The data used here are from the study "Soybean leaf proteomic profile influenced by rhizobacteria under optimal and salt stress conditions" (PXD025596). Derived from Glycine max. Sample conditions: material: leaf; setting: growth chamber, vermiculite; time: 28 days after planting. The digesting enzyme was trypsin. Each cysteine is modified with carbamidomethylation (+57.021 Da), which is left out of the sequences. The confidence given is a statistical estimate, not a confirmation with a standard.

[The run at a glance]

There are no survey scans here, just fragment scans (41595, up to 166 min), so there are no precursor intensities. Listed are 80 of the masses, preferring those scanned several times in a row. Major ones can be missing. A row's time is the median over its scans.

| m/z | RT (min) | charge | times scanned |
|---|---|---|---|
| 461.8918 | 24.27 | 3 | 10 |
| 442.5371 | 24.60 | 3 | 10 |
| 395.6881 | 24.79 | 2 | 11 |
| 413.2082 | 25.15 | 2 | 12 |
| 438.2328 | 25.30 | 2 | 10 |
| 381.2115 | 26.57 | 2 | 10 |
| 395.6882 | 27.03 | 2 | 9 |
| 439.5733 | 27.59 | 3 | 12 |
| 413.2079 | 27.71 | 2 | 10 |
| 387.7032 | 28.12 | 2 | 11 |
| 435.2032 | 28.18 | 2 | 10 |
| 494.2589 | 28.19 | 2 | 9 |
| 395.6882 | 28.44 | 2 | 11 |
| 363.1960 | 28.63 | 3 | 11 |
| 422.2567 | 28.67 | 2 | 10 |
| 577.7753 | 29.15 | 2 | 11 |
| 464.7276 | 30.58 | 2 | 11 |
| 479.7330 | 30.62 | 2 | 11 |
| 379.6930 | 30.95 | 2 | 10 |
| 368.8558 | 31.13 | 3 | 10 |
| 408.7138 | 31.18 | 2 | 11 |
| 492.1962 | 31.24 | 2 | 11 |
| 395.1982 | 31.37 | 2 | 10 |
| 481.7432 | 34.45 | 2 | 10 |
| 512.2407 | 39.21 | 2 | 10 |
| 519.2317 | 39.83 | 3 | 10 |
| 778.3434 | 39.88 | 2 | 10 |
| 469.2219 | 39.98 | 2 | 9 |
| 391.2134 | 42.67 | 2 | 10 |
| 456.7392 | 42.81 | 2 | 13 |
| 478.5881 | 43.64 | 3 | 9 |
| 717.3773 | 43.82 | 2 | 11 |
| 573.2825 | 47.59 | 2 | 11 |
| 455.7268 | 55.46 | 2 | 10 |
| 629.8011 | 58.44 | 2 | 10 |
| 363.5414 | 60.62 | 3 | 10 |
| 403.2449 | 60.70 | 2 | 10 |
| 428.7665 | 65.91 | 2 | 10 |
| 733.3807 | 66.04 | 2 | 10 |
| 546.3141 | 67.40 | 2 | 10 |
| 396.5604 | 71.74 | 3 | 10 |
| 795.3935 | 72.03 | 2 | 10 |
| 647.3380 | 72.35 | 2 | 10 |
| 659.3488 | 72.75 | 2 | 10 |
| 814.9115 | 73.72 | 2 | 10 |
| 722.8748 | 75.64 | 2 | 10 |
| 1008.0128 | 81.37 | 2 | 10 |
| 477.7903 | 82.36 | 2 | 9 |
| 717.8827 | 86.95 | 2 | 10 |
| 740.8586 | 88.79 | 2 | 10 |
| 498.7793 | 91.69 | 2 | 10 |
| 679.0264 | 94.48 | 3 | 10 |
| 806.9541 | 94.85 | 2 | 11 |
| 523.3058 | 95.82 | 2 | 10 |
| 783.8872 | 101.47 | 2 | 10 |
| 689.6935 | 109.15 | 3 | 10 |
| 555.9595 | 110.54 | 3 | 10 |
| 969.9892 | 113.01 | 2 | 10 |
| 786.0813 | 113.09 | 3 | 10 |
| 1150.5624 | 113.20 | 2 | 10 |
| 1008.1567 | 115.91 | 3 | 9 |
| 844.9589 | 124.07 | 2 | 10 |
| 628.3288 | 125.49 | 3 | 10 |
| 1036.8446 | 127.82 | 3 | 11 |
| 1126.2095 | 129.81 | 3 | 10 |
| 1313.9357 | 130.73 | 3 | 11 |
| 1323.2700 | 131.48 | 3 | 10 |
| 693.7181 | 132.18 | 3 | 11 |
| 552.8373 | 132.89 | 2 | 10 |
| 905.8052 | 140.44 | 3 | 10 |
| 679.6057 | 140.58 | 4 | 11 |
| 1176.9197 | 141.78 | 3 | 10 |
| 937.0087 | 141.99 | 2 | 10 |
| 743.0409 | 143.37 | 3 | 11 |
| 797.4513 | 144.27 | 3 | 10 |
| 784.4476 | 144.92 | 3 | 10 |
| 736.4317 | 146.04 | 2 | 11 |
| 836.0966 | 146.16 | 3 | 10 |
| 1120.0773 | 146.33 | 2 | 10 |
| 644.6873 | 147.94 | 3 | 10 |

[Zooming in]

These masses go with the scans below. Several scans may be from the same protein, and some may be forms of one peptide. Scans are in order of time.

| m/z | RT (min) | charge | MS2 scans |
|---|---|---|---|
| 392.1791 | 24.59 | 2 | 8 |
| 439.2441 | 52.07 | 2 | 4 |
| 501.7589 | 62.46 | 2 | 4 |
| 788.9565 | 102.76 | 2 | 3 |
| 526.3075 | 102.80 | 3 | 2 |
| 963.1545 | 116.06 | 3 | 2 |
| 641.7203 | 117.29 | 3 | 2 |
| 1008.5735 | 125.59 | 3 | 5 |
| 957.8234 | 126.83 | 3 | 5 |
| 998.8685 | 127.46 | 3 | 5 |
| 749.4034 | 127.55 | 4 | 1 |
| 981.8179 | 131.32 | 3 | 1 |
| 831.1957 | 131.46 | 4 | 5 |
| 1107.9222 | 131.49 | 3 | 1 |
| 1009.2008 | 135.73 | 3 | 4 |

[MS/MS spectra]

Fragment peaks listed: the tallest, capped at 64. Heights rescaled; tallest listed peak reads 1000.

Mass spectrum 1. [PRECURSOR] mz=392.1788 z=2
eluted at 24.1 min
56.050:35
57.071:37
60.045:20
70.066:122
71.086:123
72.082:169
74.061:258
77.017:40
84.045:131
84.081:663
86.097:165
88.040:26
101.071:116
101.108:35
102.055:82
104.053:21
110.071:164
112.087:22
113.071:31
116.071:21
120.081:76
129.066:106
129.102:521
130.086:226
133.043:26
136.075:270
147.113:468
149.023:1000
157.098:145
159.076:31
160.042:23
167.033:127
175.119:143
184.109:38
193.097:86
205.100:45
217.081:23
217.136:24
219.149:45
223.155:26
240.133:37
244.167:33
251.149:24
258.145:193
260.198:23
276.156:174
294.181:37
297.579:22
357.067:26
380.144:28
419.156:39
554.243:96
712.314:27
Fragment ions:
- 147.113: y1 +K
- 276.156: y2 +E
- 554.243: y4 +YD
- 712.314: y6 +GT
- 129.066: b2 +AG
- 129.102: y1-H2O
- 130.086: y1-NH3
- 258.145: y2-H2O
- 101.071: a2
- 380.144: TYD internal
- 74.061: imm(T)
- 84.045: imm(E-H2O)
- 84.081: imm(K-NH3)
- 88.040: imm(D)
- 101.108: imm(K)
- 102.055: imm(E)
- 136.075: imm(Y)
First choice: AGTYDEK
Match confidence: secure, 98%
Next best: none found
Source protein: Malate dehydrogenase (Mdh1, Q9SPB8)

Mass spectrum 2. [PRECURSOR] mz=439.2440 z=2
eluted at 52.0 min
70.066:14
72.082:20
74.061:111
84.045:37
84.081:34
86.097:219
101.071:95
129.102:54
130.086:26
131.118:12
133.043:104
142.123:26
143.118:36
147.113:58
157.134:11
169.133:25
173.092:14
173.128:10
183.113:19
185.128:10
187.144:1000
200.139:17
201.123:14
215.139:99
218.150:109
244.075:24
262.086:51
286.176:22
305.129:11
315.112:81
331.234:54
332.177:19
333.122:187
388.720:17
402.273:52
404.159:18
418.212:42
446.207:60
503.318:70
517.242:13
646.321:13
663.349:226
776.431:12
Fragment ions:
- 147.113: y1 +K
- 218.150: y2 +A
- 331.234: y3 +I
- 402.273: y4 +A
- 503.318: y5 +T
- 663.349: y6 +C
- 332.177: y6^2+
- 776.431: y7 +L
- 388.720: y7^2+
- 215.139: b2 +TL
- 129.102: y1-H2O
- 130.086: y1-NH3
- 200.139: y2-H2O
- 201.123: y2-NH3
- 646.321: y6-NH3
- 74.061: a1
- 187.144: a2
- 157.134: AI-CO internal
- 173.092: TA internal
- 185.128: AI internal
- 244.075: CT-H2O internal
- 262.086: CT internal
- 286.176: TAI internal
- 315.112: CTA-H2O internal
- 333.122: CTA internal
- 446.207: LCTA internal
- 84.081: imm(K-NH3)
- 86.097: imm(L/I)
- 133.043: imm(C(cam))
First choice: TLCTAIAK
Match confidence: secure, 99%
Next best: none found
Source protein: Malate dehydrogenase (Mdh1, Q9SPB8)

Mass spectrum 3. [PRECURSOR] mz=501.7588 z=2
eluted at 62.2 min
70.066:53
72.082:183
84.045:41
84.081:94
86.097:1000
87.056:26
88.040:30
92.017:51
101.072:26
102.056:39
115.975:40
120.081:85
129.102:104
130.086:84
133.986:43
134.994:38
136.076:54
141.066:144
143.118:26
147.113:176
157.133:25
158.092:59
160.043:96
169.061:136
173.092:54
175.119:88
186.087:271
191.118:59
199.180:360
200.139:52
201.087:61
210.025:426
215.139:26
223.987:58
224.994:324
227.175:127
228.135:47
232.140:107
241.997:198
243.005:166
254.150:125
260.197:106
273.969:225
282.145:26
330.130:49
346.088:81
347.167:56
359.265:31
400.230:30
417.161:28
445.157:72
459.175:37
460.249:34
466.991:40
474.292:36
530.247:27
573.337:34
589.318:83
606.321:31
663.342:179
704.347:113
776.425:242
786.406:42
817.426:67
Fragment ions:
- 147.113: y1 +K
- 260.197: y2 +I
- 359.265: y3 +V
- 474.292: y4 +D
- 589.318: y5 +D
- 704.347: y6 +D
- 817.426: y7 +L
- 186.087: b2 +AN
- 129.102: y1-H2O
- 130.086: y1-NH3
- 169.061: b2-NH3
- 282.145: b3-NH3
- 158.092: a2
- 330.130: DDV internal
- 346.088: DDD internal
- 445.157: DDDV internal
- 459.175: LDDD internal
- 72.082: imm(V)
- 84.081: imm(K-NH3)
- 86.097: imm(L/I)
- 87.056: imm(N)
- 88.040: imm(D)
First choice: ANLDDDVIK
Match confidence: secure, 99%
Next best: none found
Source protein: Malate dehydrogenase (Mdh1, Q9SPB8)

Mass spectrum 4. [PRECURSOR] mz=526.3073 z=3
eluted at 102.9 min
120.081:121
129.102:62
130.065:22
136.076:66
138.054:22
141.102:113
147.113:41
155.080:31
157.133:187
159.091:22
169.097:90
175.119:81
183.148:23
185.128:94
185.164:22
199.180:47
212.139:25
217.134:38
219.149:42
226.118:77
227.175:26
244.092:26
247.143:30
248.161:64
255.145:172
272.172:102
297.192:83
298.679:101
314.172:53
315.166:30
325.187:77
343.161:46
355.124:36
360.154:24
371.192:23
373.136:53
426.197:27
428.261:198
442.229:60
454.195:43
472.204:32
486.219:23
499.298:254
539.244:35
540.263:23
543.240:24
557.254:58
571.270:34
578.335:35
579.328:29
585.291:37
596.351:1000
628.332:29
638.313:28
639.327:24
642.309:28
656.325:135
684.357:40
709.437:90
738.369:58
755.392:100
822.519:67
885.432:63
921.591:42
Fragment ions:
- 175.119: y1 +R
- 272.172: y2 +P
- 428.261: y4 +GV
- 499.298: y5 +A
- 596.351: y6 +P
- 298.679: y6^2+
- 709.437: y7 +I
- 822.519: y8 +I
- 921.591: y9 +V
- 185.128: b2 +AL
- 314.172: b3 +E
- 371.192: b4 +G
- 442.229: b5 +A
- 557.254: b6 +D
- 656.325: b7 +V
- 755.392: b8 +V
- 255.145: y2-NH3
- 579.328: y6-NH3
- 539.244: b6-H2O
- 638.313: b7-H2O
- 157.133: a2
- 628.332: a7
- 141.102: PA-CO internal
- 169.097: PA internal
- 199.180: II-CO internal
- 226.118: PAG internal
- 227.175: II internal
- 244.092: GAD internal
- 325.187: PAGV internal
- 343.161: GADV internal
- 373.136: EGAD internal
First choice: ALEGADVVIIPAGVPR
Match confidence: secure, 99%
Next best: none found
Source protein: Malate dehydrogenase (Mdh1, Q9SPB8)

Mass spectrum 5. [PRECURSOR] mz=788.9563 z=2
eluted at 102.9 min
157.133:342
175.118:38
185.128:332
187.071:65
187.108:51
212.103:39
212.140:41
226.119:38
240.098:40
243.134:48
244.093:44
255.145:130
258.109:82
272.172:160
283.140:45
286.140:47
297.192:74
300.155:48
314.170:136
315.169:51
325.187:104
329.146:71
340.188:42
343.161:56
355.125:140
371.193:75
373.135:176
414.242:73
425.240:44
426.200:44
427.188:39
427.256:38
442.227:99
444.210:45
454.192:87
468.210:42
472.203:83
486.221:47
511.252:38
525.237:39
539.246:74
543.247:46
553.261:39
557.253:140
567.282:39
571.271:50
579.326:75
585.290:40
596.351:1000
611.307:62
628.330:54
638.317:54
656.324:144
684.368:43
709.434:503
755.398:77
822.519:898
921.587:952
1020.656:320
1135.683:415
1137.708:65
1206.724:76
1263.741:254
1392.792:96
The same neutral mass as scan 4, in a different charge state and at about the same time. The peaks in common include scan 4's b7, b8, y1, y2, y6, y7, y8 and y9.
Fragment ions:
- 175.118: y1 +R
- 272.172: y2 +P
- 596.351: y6
- 709.434: y7 +I
- 822.519: y8 +I
- 921.587: y9 +V
- 1020.656: y10 +V
- 1135.683: y11 +D
- 1206.724: y12 +A
- 1263.741: y13 +G
- 1392.792: y14 +E
- 185.128: b2 +AL
- 314.170: b3 +E
- 371.193: b4 +G
- 442.227: b5 +A
- 557.253: b6 +D
- 656.324: b7 +V
- 755.398: b8 +V
- 255.145: y2-NH3
- 579.326: y6-NH3
- 539.246: b6-H2O
- 638.317: b7-H2O
- 157.133: a2
- 628.330: a7
- 187.071: EG internal
- 226.119: PAG internal
- 240.098: EGA-H2O internal
- 243.134: LE internal
- 244.093: GAD internal
- 258.109: EGA internal
- 286.140: ADV internal
- 300.155: LEG internal
- 325.187: PAGV internal
- 343.161: GADV internal
- 373.135: EGAD internal
- 427.256: DVVI internal
First choice: ALEGADVVIIPAGVPR
Match confidence: secure, 99%
Next best: none found
Source protein: Malate dehydrogenase (Mdh1, Q9SPB8)

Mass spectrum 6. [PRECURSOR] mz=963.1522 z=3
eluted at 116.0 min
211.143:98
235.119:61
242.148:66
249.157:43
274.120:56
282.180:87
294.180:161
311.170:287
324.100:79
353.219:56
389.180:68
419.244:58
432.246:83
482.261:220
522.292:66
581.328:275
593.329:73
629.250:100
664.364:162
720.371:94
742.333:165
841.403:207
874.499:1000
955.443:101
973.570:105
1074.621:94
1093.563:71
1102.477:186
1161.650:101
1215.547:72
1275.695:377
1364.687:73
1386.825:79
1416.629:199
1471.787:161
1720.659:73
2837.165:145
Fragment ions:
- 294.180: y2 +FK
- 522.292: y4 +EV
- 593.329: y5 +A
- 664.364: y6 +A
- 874.499: y8 +PI
- 973.570: y9 +V
- 1074.621: y10 +T
- 1161.650: y11 +S
- 581.328: y11^2+
- 1275.695: y12 +N
- 324.100: b2 +YC
- 629.250: b5 +PHA
- 742.333: b6 +L
- 841.403: b7 +V
- 955.443: b8 +N
- 1102.477: b9 +M(+15.99)
- 1215.547: b10 +I
- 1416.629: b12 +SN
- 211.143: PI internal
- 235.119: PH internal
- 282.180: PIA internal
- 311.170: NPV internal
- 353.219: PIAA internal
- 482.261: PIAAE internal
First choice: YCPHALVNM(+15.99)ISNPVNSTVPIAAEVFK
Match confidence: secure, 99%
Next best: none found
Source protein: Malate dehydrogenase (Mdh1, Q9SPB8)

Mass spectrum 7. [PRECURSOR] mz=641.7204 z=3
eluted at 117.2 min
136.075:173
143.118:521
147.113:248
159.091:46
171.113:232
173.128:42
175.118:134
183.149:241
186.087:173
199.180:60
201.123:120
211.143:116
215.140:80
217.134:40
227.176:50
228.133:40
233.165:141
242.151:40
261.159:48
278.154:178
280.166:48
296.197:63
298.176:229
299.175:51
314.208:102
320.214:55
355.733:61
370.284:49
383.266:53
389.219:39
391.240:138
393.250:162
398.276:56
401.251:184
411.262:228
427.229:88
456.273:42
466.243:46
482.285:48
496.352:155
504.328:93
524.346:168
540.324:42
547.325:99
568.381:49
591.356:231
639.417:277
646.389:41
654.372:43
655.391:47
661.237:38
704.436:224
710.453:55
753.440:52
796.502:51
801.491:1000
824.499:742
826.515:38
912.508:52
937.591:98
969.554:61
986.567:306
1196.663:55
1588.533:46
Fragment ions:
- 147.113: y1 +K
- 278.154: y2 +M
- 391.240: y3 +L
- 504.328: y4 +L
- 591.356: y5 +S
- 704.436: y6 +L
- 801.491: y7 +P
- 401.251: y7^2+
- 986.567: y9 +GQ
- 398.276: b4
- 568.381: b6 +LG
- 639.417: b7 +A
- 320.214: b7^2+
- 710.453: b8 +A
- 355.733: b8^2+
- 824.499: b10 +GG
- 937.591: b11 +I
- 912.508: y8-NH3
- 456.273: y8-H2O^2+
- 969.554: y9-NH3
- 1196.663: y12-NH3
- 211.143: b2-NH3
- 370.284: a4
- 796.502: a10
- 143.118: VA-CO internal
- 171.113: VA internal
- 173.128: LS-CO internal
- 186.087: GQ internal
- 199.180: LL-CO internal
- 201.123: LS internal
- 227.176: LL internal
- 228.133: GGI internal
- 242.151: LGA internal
- 280.166: PLS-H2O internal
- 296.197: LSL-H2O internal
- 298.176: PLS internal
- 314.208: LSL internal
- 383.266: VAVL internal
- 411.262: PLSL internal
- 524.346: PLSLL internal
First choice: KVAVLGAAGGIGQPLSLLMK
Match confidence: secure, 99%
Next best: none found
Source protein: Malate dehydrogenase (Mdh1, Q9SPB8)

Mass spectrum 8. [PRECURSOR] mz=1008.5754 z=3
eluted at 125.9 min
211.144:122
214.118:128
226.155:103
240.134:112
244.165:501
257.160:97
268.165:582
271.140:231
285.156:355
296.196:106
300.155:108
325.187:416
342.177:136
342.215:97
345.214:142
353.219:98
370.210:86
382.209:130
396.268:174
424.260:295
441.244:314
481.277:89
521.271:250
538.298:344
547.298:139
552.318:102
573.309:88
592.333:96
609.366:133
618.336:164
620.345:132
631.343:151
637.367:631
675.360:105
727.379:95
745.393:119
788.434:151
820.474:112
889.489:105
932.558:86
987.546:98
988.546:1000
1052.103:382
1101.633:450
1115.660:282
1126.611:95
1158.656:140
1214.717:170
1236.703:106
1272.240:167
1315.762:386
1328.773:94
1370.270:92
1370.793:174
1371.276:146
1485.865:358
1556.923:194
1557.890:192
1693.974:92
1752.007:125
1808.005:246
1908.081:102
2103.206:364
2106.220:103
Fragment ions:
- 244.165: y2 +PK
- 345.214: y3 +T
- 631.343: y6 +SQA
- 988.546: y9 +PLF
- 1101.633: y10 +L
- 1214.717: y11 +I
- 1315.762: y12 +T
- 1485.865: y14 +GI
- 1693.974: y16 +HA
- 1808.005: y18 +GG
- 2103.206: y21 +PVV
- 1052.103: y21^2+
- 1158.656: y23^2+ +NV
- 1236.703: y25^2+ +GV
- 1370.270: y28^2+ +PVA
- 285.156: b3 +ANV
- 382.209: b4 +P
- 481.277: b5 +V
- 552.318: b6 +A
- 226.155: y2-H2O
- 257.160: a3
- 211.144: LP internal
- 214.118: NV internal
- 268.165: PVA internal
- 271.140: GVN internal
- 296.196: VPV internal
- 325.187: PVAG internal
- 342.177: AGVN internal
- 353.219: PVVG internal
- 370.210: GVNV internal
- 538.298: PVAGVN internal
- 547.298: PVVGGH internal
First choice: ANVPVAGVNVPVVGGHAGITILPLFSQATPK
Match confidence: secure, 99%
Next best: none found
Source protein: Malate dehydrogenase (Mdh1, Q9SPB8)

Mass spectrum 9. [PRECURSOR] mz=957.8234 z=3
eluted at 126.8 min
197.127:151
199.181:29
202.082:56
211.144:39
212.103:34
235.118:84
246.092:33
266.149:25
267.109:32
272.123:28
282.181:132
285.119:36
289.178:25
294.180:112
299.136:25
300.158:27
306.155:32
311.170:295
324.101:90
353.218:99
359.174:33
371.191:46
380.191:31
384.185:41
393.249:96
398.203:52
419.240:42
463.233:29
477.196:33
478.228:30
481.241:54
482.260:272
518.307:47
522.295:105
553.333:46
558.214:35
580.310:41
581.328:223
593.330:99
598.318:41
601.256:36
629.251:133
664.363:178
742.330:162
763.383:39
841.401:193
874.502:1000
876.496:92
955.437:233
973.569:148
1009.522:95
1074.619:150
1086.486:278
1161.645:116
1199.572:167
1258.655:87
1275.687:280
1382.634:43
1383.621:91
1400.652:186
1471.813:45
Relative to scan 6, the neutral mass is about 15.99 Da lighter. Recurring here: scan 6's y5, y6, y8, y9, y10, y11, y11^2+ and y12. Shifted by that mass: that scan's b9 to 1086.486, b10 to 1199.572, b12 to 1400.652.
Fragment ions:
- 294.180: y2 +FK
- 393.249: y3 +V
- 197.127: y3^2+
- 522.295: y4 +E
- 593.330: y5 +A
- 664.363: y6 +A
- 874.502: y8 +PI
- 973.569: y9 +V
- 1074.619: y10 +T
- 1161.645: y11 +S
- 581.328: y11^2+
- 1275.687: y12 +N
- 1471.813: y14 +PV
- 324.101: b2 +YC
- 558.214: b4 +PH
- 629.251: b5 +A
- 742.330: b6 +L
- 841.401: b7 +V
- 955.437: b8 +N
- 478.228: b8^2+
- 1086.486: b9 +M
- 1199.572: b10 +I
- 1400.652: b12 +SN
- 1258.655: y12-NH3
- 1382.634: b12-H2O
- 1383.621: b12-NH3
- 601.256: a5
- 202.082: SN internal
- 211.144: PI internal
- 212.103: NP internal
- 235.118: PH internal
- 246.092: NM internal
- 272.123: AAE internal
- 282.181: PIA internal
- 299.136: SNP internal
- 300.158: AEV internal
- 306.155: PHA internal
- 311.170: NPV internal
- 353.218: PIAA internal
- 359.174: NMI internal
- 371.191: AAEV internal
- 398.203: SNPV internal
- 419.240: PHAL internal
- 482.260: PIAAE internal
- 518.307: PHALV internal
- 598.318: PVNSTV internal
First choice: YCPHALVNMISNPVNSTVPIAAEVFK
Match confidence: secure, 99%
Next best: none found
Source protein: Malate dehydrogenase (Mdh1, Q9SPB8)

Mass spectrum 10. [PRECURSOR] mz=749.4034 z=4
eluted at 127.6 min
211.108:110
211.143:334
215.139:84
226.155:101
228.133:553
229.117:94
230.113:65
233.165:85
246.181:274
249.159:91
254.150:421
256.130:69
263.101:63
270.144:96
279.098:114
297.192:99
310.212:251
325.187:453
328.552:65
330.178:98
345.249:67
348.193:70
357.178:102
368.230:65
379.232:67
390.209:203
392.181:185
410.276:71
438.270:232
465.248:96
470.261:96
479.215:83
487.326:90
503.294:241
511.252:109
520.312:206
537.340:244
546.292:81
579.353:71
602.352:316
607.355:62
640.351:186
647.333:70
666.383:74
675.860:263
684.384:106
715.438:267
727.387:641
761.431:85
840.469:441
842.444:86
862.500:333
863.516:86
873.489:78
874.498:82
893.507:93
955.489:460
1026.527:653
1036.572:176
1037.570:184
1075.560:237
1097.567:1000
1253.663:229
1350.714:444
Fragment ions:
- 390.209: y3 +NTR
- 503.294: y4 +I
- 640.351: y5 +H
- 727.387: y6 +S
- 840.469: y7 +I
- 955.489: y8 +D
- 1026.527: y9 +A
- 1097.567: y10 +A
- 1253.663: y12 +GV
- 1350.714: y13 +P
- 675.860: y13^2+
- 228.133: b2 +LN
- 325.187: b3 +P
- 438.270: b4 +L
- 537.340: b5 +V
- 211.108: b2-NH3
- 520.312: b5-NH3
- 893.507: b9-H2O
- 297.192: a3
- 410.276: a4
- 211.143: PL internal
- 229.117: DI internal
- 230.113: AGT internal
- 254.150: PGV internal
- 256.130: GTP internal
- 279.098: YD internal
- 310.212: PLV internal
- 357.178: DIAG internal
- 392.181: LYD internal
- 479.215: SLYD internal
- 511.252: PGVAAD internal
First choice: LNPLVSSLSLYDIAGTPGVAADISHINTR
Match confidence: secure, 99%
Next best: none found
Source protein: Malate dehydrogenase (Mdh1, Q9SPB8)

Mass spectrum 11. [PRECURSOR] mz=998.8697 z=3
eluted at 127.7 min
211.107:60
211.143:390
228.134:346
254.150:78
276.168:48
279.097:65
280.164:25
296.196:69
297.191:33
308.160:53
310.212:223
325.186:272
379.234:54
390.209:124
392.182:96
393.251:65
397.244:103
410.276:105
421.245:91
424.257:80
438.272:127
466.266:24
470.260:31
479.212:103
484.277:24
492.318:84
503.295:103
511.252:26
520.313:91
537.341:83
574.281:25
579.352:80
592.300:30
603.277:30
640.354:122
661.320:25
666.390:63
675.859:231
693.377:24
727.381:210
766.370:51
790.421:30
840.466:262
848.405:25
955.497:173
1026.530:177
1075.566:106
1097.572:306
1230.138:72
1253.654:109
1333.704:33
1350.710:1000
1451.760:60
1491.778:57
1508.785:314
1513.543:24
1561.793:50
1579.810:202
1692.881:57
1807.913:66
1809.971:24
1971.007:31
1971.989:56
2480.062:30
Same neutral mass as scan 10, at another charge and at about the same time. Shared peaks include that scan's y6, y7, y8, y9, y10, y12, y13 and y13^2+.
Fragment ions:
- 276.168: y2 +TR
- 390.209: y3 +N
- 503.295: y4 +I
- 640.354: y5 +H
- 727.381: y6 +S
- 840.466: y7 +I
- 955.497: y8 +D
- 1026.530: y9 +A
- 1097.572: y10 +A
- 1253.654: y12 +GV
- 1350.710: y13 +P
- 675.859: y13^2+
- 1451.760: y14 +T
- 1508.785: y15 +G
- 1579.810: y16 +A
- 790.421: y16^2+
- 1692.881: y17 +I
- 1807.913: y18 +D
- 1971.007: y19 +Y
- 228.134: b2 +LN
- 325.186: b3 +P
- 438.272: b4 +L
- 537.341: b5 +V
- 1333.704: y13-NH3
- 1491.778: y15-NH3
- 1561.793: y16-H2O
- 211.107: b2-NH3
- 308.160: b3-NH3
- 421.245: b4-NH3
- 520.313: b5-NH3
- 297.191: a3
- 410.276: a4
- 211.143: PL internal
- 254.150: PGV internal
- 279.097: YD internal
- 310.212: PLV internal
- 392.182: LYD internal
- 397.244: PLVS internal
- 424.257: NPLV internal
- 479.212: SLYD internal
- 484.277: PLVSS internal
- 511.252: PGVAAD internal
First choice: LNPLVSSLSLYDIAGTPGVAADISHINTR
Match confidence: secure, 99%
Next best: none found
Source protein: Malate dehydrogenase (Mdh1, Q9SPB8)

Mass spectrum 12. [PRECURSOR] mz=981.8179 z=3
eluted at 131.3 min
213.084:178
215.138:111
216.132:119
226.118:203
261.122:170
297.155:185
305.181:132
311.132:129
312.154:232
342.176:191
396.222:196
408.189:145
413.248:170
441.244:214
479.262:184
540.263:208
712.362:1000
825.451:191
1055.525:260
Fragment ions:
- 305.181: y3 +ASK
- 712.362: y6 +PYF
- 825.451: y7 +L
- 342.176: b4
- 441.244: b5 +V
- 216.132: y2-H2O
- 413.248: a5
- 213.084: PD internal
- 261.122: PY internal
- 312.154: VPD internal
- 408.189: PYF internal
- 540.263: PDVVE internal
First choice: GLNGVPDVVECSFVQSTVTELPYFASK
Match confidence: uncertain, 60%
Next best: none found
Source protein: a variant or close relative of Malate dehydrogenase (Mdh1, Q9SPB8), if the peptide is right

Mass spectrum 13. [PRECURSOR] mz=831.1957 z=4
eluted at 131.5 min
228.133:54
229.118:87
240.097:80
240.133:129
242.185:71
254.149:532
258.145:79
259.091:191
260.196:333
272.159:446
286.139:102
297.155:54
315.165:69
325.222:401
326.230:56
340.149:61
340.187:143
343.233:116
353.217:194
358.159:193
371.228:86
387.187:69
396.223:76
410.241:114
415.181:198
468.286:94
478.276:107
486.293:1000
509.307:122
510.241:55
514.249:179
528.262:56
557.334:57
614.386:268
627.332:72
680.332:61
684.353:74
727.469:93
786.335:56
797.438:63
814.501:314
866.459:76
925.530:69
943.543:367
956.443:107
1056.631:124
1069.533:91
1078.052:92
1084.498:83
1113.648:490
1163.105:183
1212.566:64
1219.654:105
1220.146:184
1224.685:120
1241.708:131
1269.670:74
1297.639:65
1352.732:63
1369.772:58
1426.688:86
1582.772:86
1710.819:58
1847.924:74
Fragment ions:
- 260.196: y2 +LK
- 486.293: y4 +PE
- 614.386: y5 +K
- 727.469: y6 +L
- 814.501: y7 +S
- 943.543: y8 +E
- 1056.631: y9 +L
- 1113.648: y10 +G
- 557.334: y10^2+
- 1241.708: y11 +Q
- 1369.772: y12 +Q
- 1847.924: y16
- 1078.052: y19^2+ +GHL
- 1163.105: y21^2+ +GL
- 1219.654: y22^2+ +L
- 272.159: b3 +LGT
- 371.228: b4 +V
- 1224.685: b13
- 242.185: y2-H2O
- 925.530: y8-H2O
- 1352.732: y12-NH3
- 1069.533: y19-NH3^2+
- 254.149: b3-H2O
- 353.217: b4-H2O
- 410.241: b5-H2O
- 509.307: b6-H2O
- 866.459: b9-H2O
- 343.233: a4
- 228.133: GLG internal
- 229.118: VE internal
- 240.133: GTV-H2O internal
- 258.145: GTV internal
- 259.091: EE internal
- 286.139: GVE internal
- 315.165: GTVG internal
- 340.149: VEE-H2O internal
- 340.187: PEL internal
- 358.159: VEE internal
- 387.187: GLES internal
- 415.181: GVEE internal
- 1220.146: y22^2+ isotope
First choice: LGTVGVEEVLGLGHLSDFEQQGLESLKPELK
Match confidence: secure, 99%
Next best: none found
Source protein: Malate dehydrogenase (Mdh1, Q9SPB8)

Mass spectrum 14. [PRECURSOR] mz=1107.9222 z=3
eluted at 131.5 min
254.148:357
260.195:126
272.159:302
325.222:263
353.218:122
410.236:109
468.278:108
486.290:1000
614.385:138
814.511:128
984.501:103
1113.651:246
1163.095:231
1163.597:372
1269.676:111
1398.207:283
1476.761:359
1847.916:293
Same neutral mass as scan 13, at another charge and at about the same time. Recurring here: that scan's b3, y2, y4, y5, y7, y10, y16 and y21^2+.
Fragment ions:
- 260.195: y2 +LK
- 486.290: y4 +PE
- 614.385: y5 +K
- 814.511: y7 +SL
- 1113.651: y10 +GLE
- 1847.916: y16
- 1163.095: y21^2+
- 1398.207: y25^2+
- 272.159: b3 +LGT
- 468.278: y4-H2O
- 254.148: b3-H2O
- 353.218: b4-H2O
- 410.236: b5-H2O
- 1163.597: y21^2+ isotope
First choice: LGTVGVEEVLGLGHLSDFEQQGLESLKPELK
Match confidence: probable, 90%
Next best: none found
Source protein: Malate dehydrogenase (Mdh1, Q9SPB8)

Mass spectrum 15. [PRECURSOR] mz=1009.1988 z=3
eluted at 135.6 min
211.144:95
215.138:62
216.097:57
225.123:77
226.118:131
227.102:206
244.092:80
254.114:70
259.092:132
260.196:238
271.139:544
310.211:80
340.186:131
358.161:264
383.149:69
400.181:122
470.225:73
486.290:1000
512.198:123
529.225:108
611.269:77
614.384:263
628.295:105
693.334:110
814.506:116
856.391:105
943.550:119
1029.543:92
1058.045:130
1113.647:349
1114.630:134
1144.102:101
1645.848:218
Fragment ions:
- 260.196: y2 +LK
- 486.290: y4 +PE
- 614.384: y5 +K
- 814.506: y7 +SL
- 943.550: y8 +E
- 1113.647: y10 +GL
- 1645.848: y14
- 1029.543: y18^2+
- 1058.045: y19^2+ +G
- 271.139: b3 +NGV
- 400.181: b4 +E
- 529.225: b5 +E
- 628.295: b6 +V
- 254.114: b3-NH3
- 383.149: b4-NH3
- 512.198: b5-NH3
- 611.269: b6-NH3
- 211.144: PL internal
- 227.102: PE internal
- 259.092: EE internal
- 340.186: PEL internal
- 358.161: VEE internal
First choice: NGVEEVLGLGPLSDFEQQGLESLKPELK
Match confidence: probable, 90%
Next best: none found
Source protein: a variant or close relative of Malate dehydrogenase (Mdh1, Q9SPB8)

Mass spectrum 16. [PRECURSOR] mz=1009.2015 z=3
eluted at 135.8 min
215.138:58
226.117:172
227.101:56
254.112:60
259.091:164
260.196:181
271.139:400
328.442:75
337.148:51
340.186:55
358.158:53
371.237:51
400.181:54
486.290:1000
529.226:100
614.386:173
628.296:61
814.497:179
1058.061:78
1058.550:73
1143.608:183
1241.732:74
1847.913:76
Same precursor as scan 15 and at about the same time. The peaks in common include that scan's b4, b5, b6, y2, y4, y5, y7 and y19^2+.
Fragment ions:
- 260.196: y2 +LK
- 486.290: y4 +PE
- 614.386: y5 +K
- 814.497: y7 +SL
- 1241.732: y11
- 1847.913: y16
- 1058.061: y19^2+ +GPL
- 271.139: b3 +NGV
- 400.181: b4 +E
- 529.226: b5 +E
- 628.296: b6 +V
- 254.112: b3-NH3
- 227.101: PE internal
- 259.091: EE internal
- 340.186: PEL internal
- 358.158: VEE internal
First choice: NGVEEVLGLGPLSDFEQQGLESLKPELK
Match confidence: probable, 90%
Next best: none found
Source protein: a variant or close relative of Malate dehydrogenase (Mdh1, Q9SPB8)

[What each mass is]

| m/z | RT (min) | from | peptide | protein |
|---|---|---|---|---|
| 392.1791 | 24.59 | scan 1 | AGTYDEK | Mdh1 |
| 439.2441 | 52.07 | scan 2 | TLCTAIAK | Mdh1 |
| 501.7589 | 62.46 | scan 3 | ANLDDDVIK | Mdh1 |
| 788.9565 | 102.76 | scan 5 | ALEGADVVIIPAGVPR | Mdh1 |
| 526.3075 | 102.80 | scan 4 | ALEGADVVIIPAGVPR | Mdh1 |
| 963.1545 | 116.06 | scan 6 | YCPHALVNM(+15.99)ISNPVNSTVPIAAEVFK | Mdh1 |
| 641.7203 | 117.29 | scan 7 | KVAVLGAAGGIGQPLSLLMK | Mdh1 |
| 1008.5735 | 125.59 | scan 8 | ANVPVAGVNVPVVGGHAGITILPLFSQATPK | Mdh1 |
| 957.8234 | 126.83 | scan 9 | YCPHALVNMISNPVNSTVPIAAEVFK | Mdh1 |
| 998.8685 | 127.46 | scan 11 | LNPLVSSLSLYDIAGTPGVAADISHINTR | Mdh1 |
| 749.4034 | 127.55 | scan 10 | LNPLVSSLSLYDIAGTPGVAADISHINTR | Mdh1 |
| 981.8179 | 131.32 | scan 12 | GLNGVPDVVECSFVQSTVTELPYFASK (uncertain) | a variant or close relative of Mdh1, if the peptide is right |
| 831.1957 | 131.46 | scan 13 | LGTVGVEEVLGLGHLSDFEQQGLESLKPELK | Mdh1 |
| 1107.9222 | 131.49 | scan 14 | LGTVGVEEVLGLGHLSDFEQQGLESLKPELK | Mdh1 |
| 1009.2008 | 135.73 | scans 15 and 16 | NGVEEVLGLGPLSDFEQQGLESLKPELK | a variant or close relative of Mdh1 |

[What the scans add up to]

- Scans 1, 2, 3, 4, 5, 6, 7, 8, 9, 10, 11, 13, 14, 15 and 16: 10 peptides of Malate dehydrogenase (Mdh1, Q9SPB8) or of its close relatives. Scan 12 may belong here too.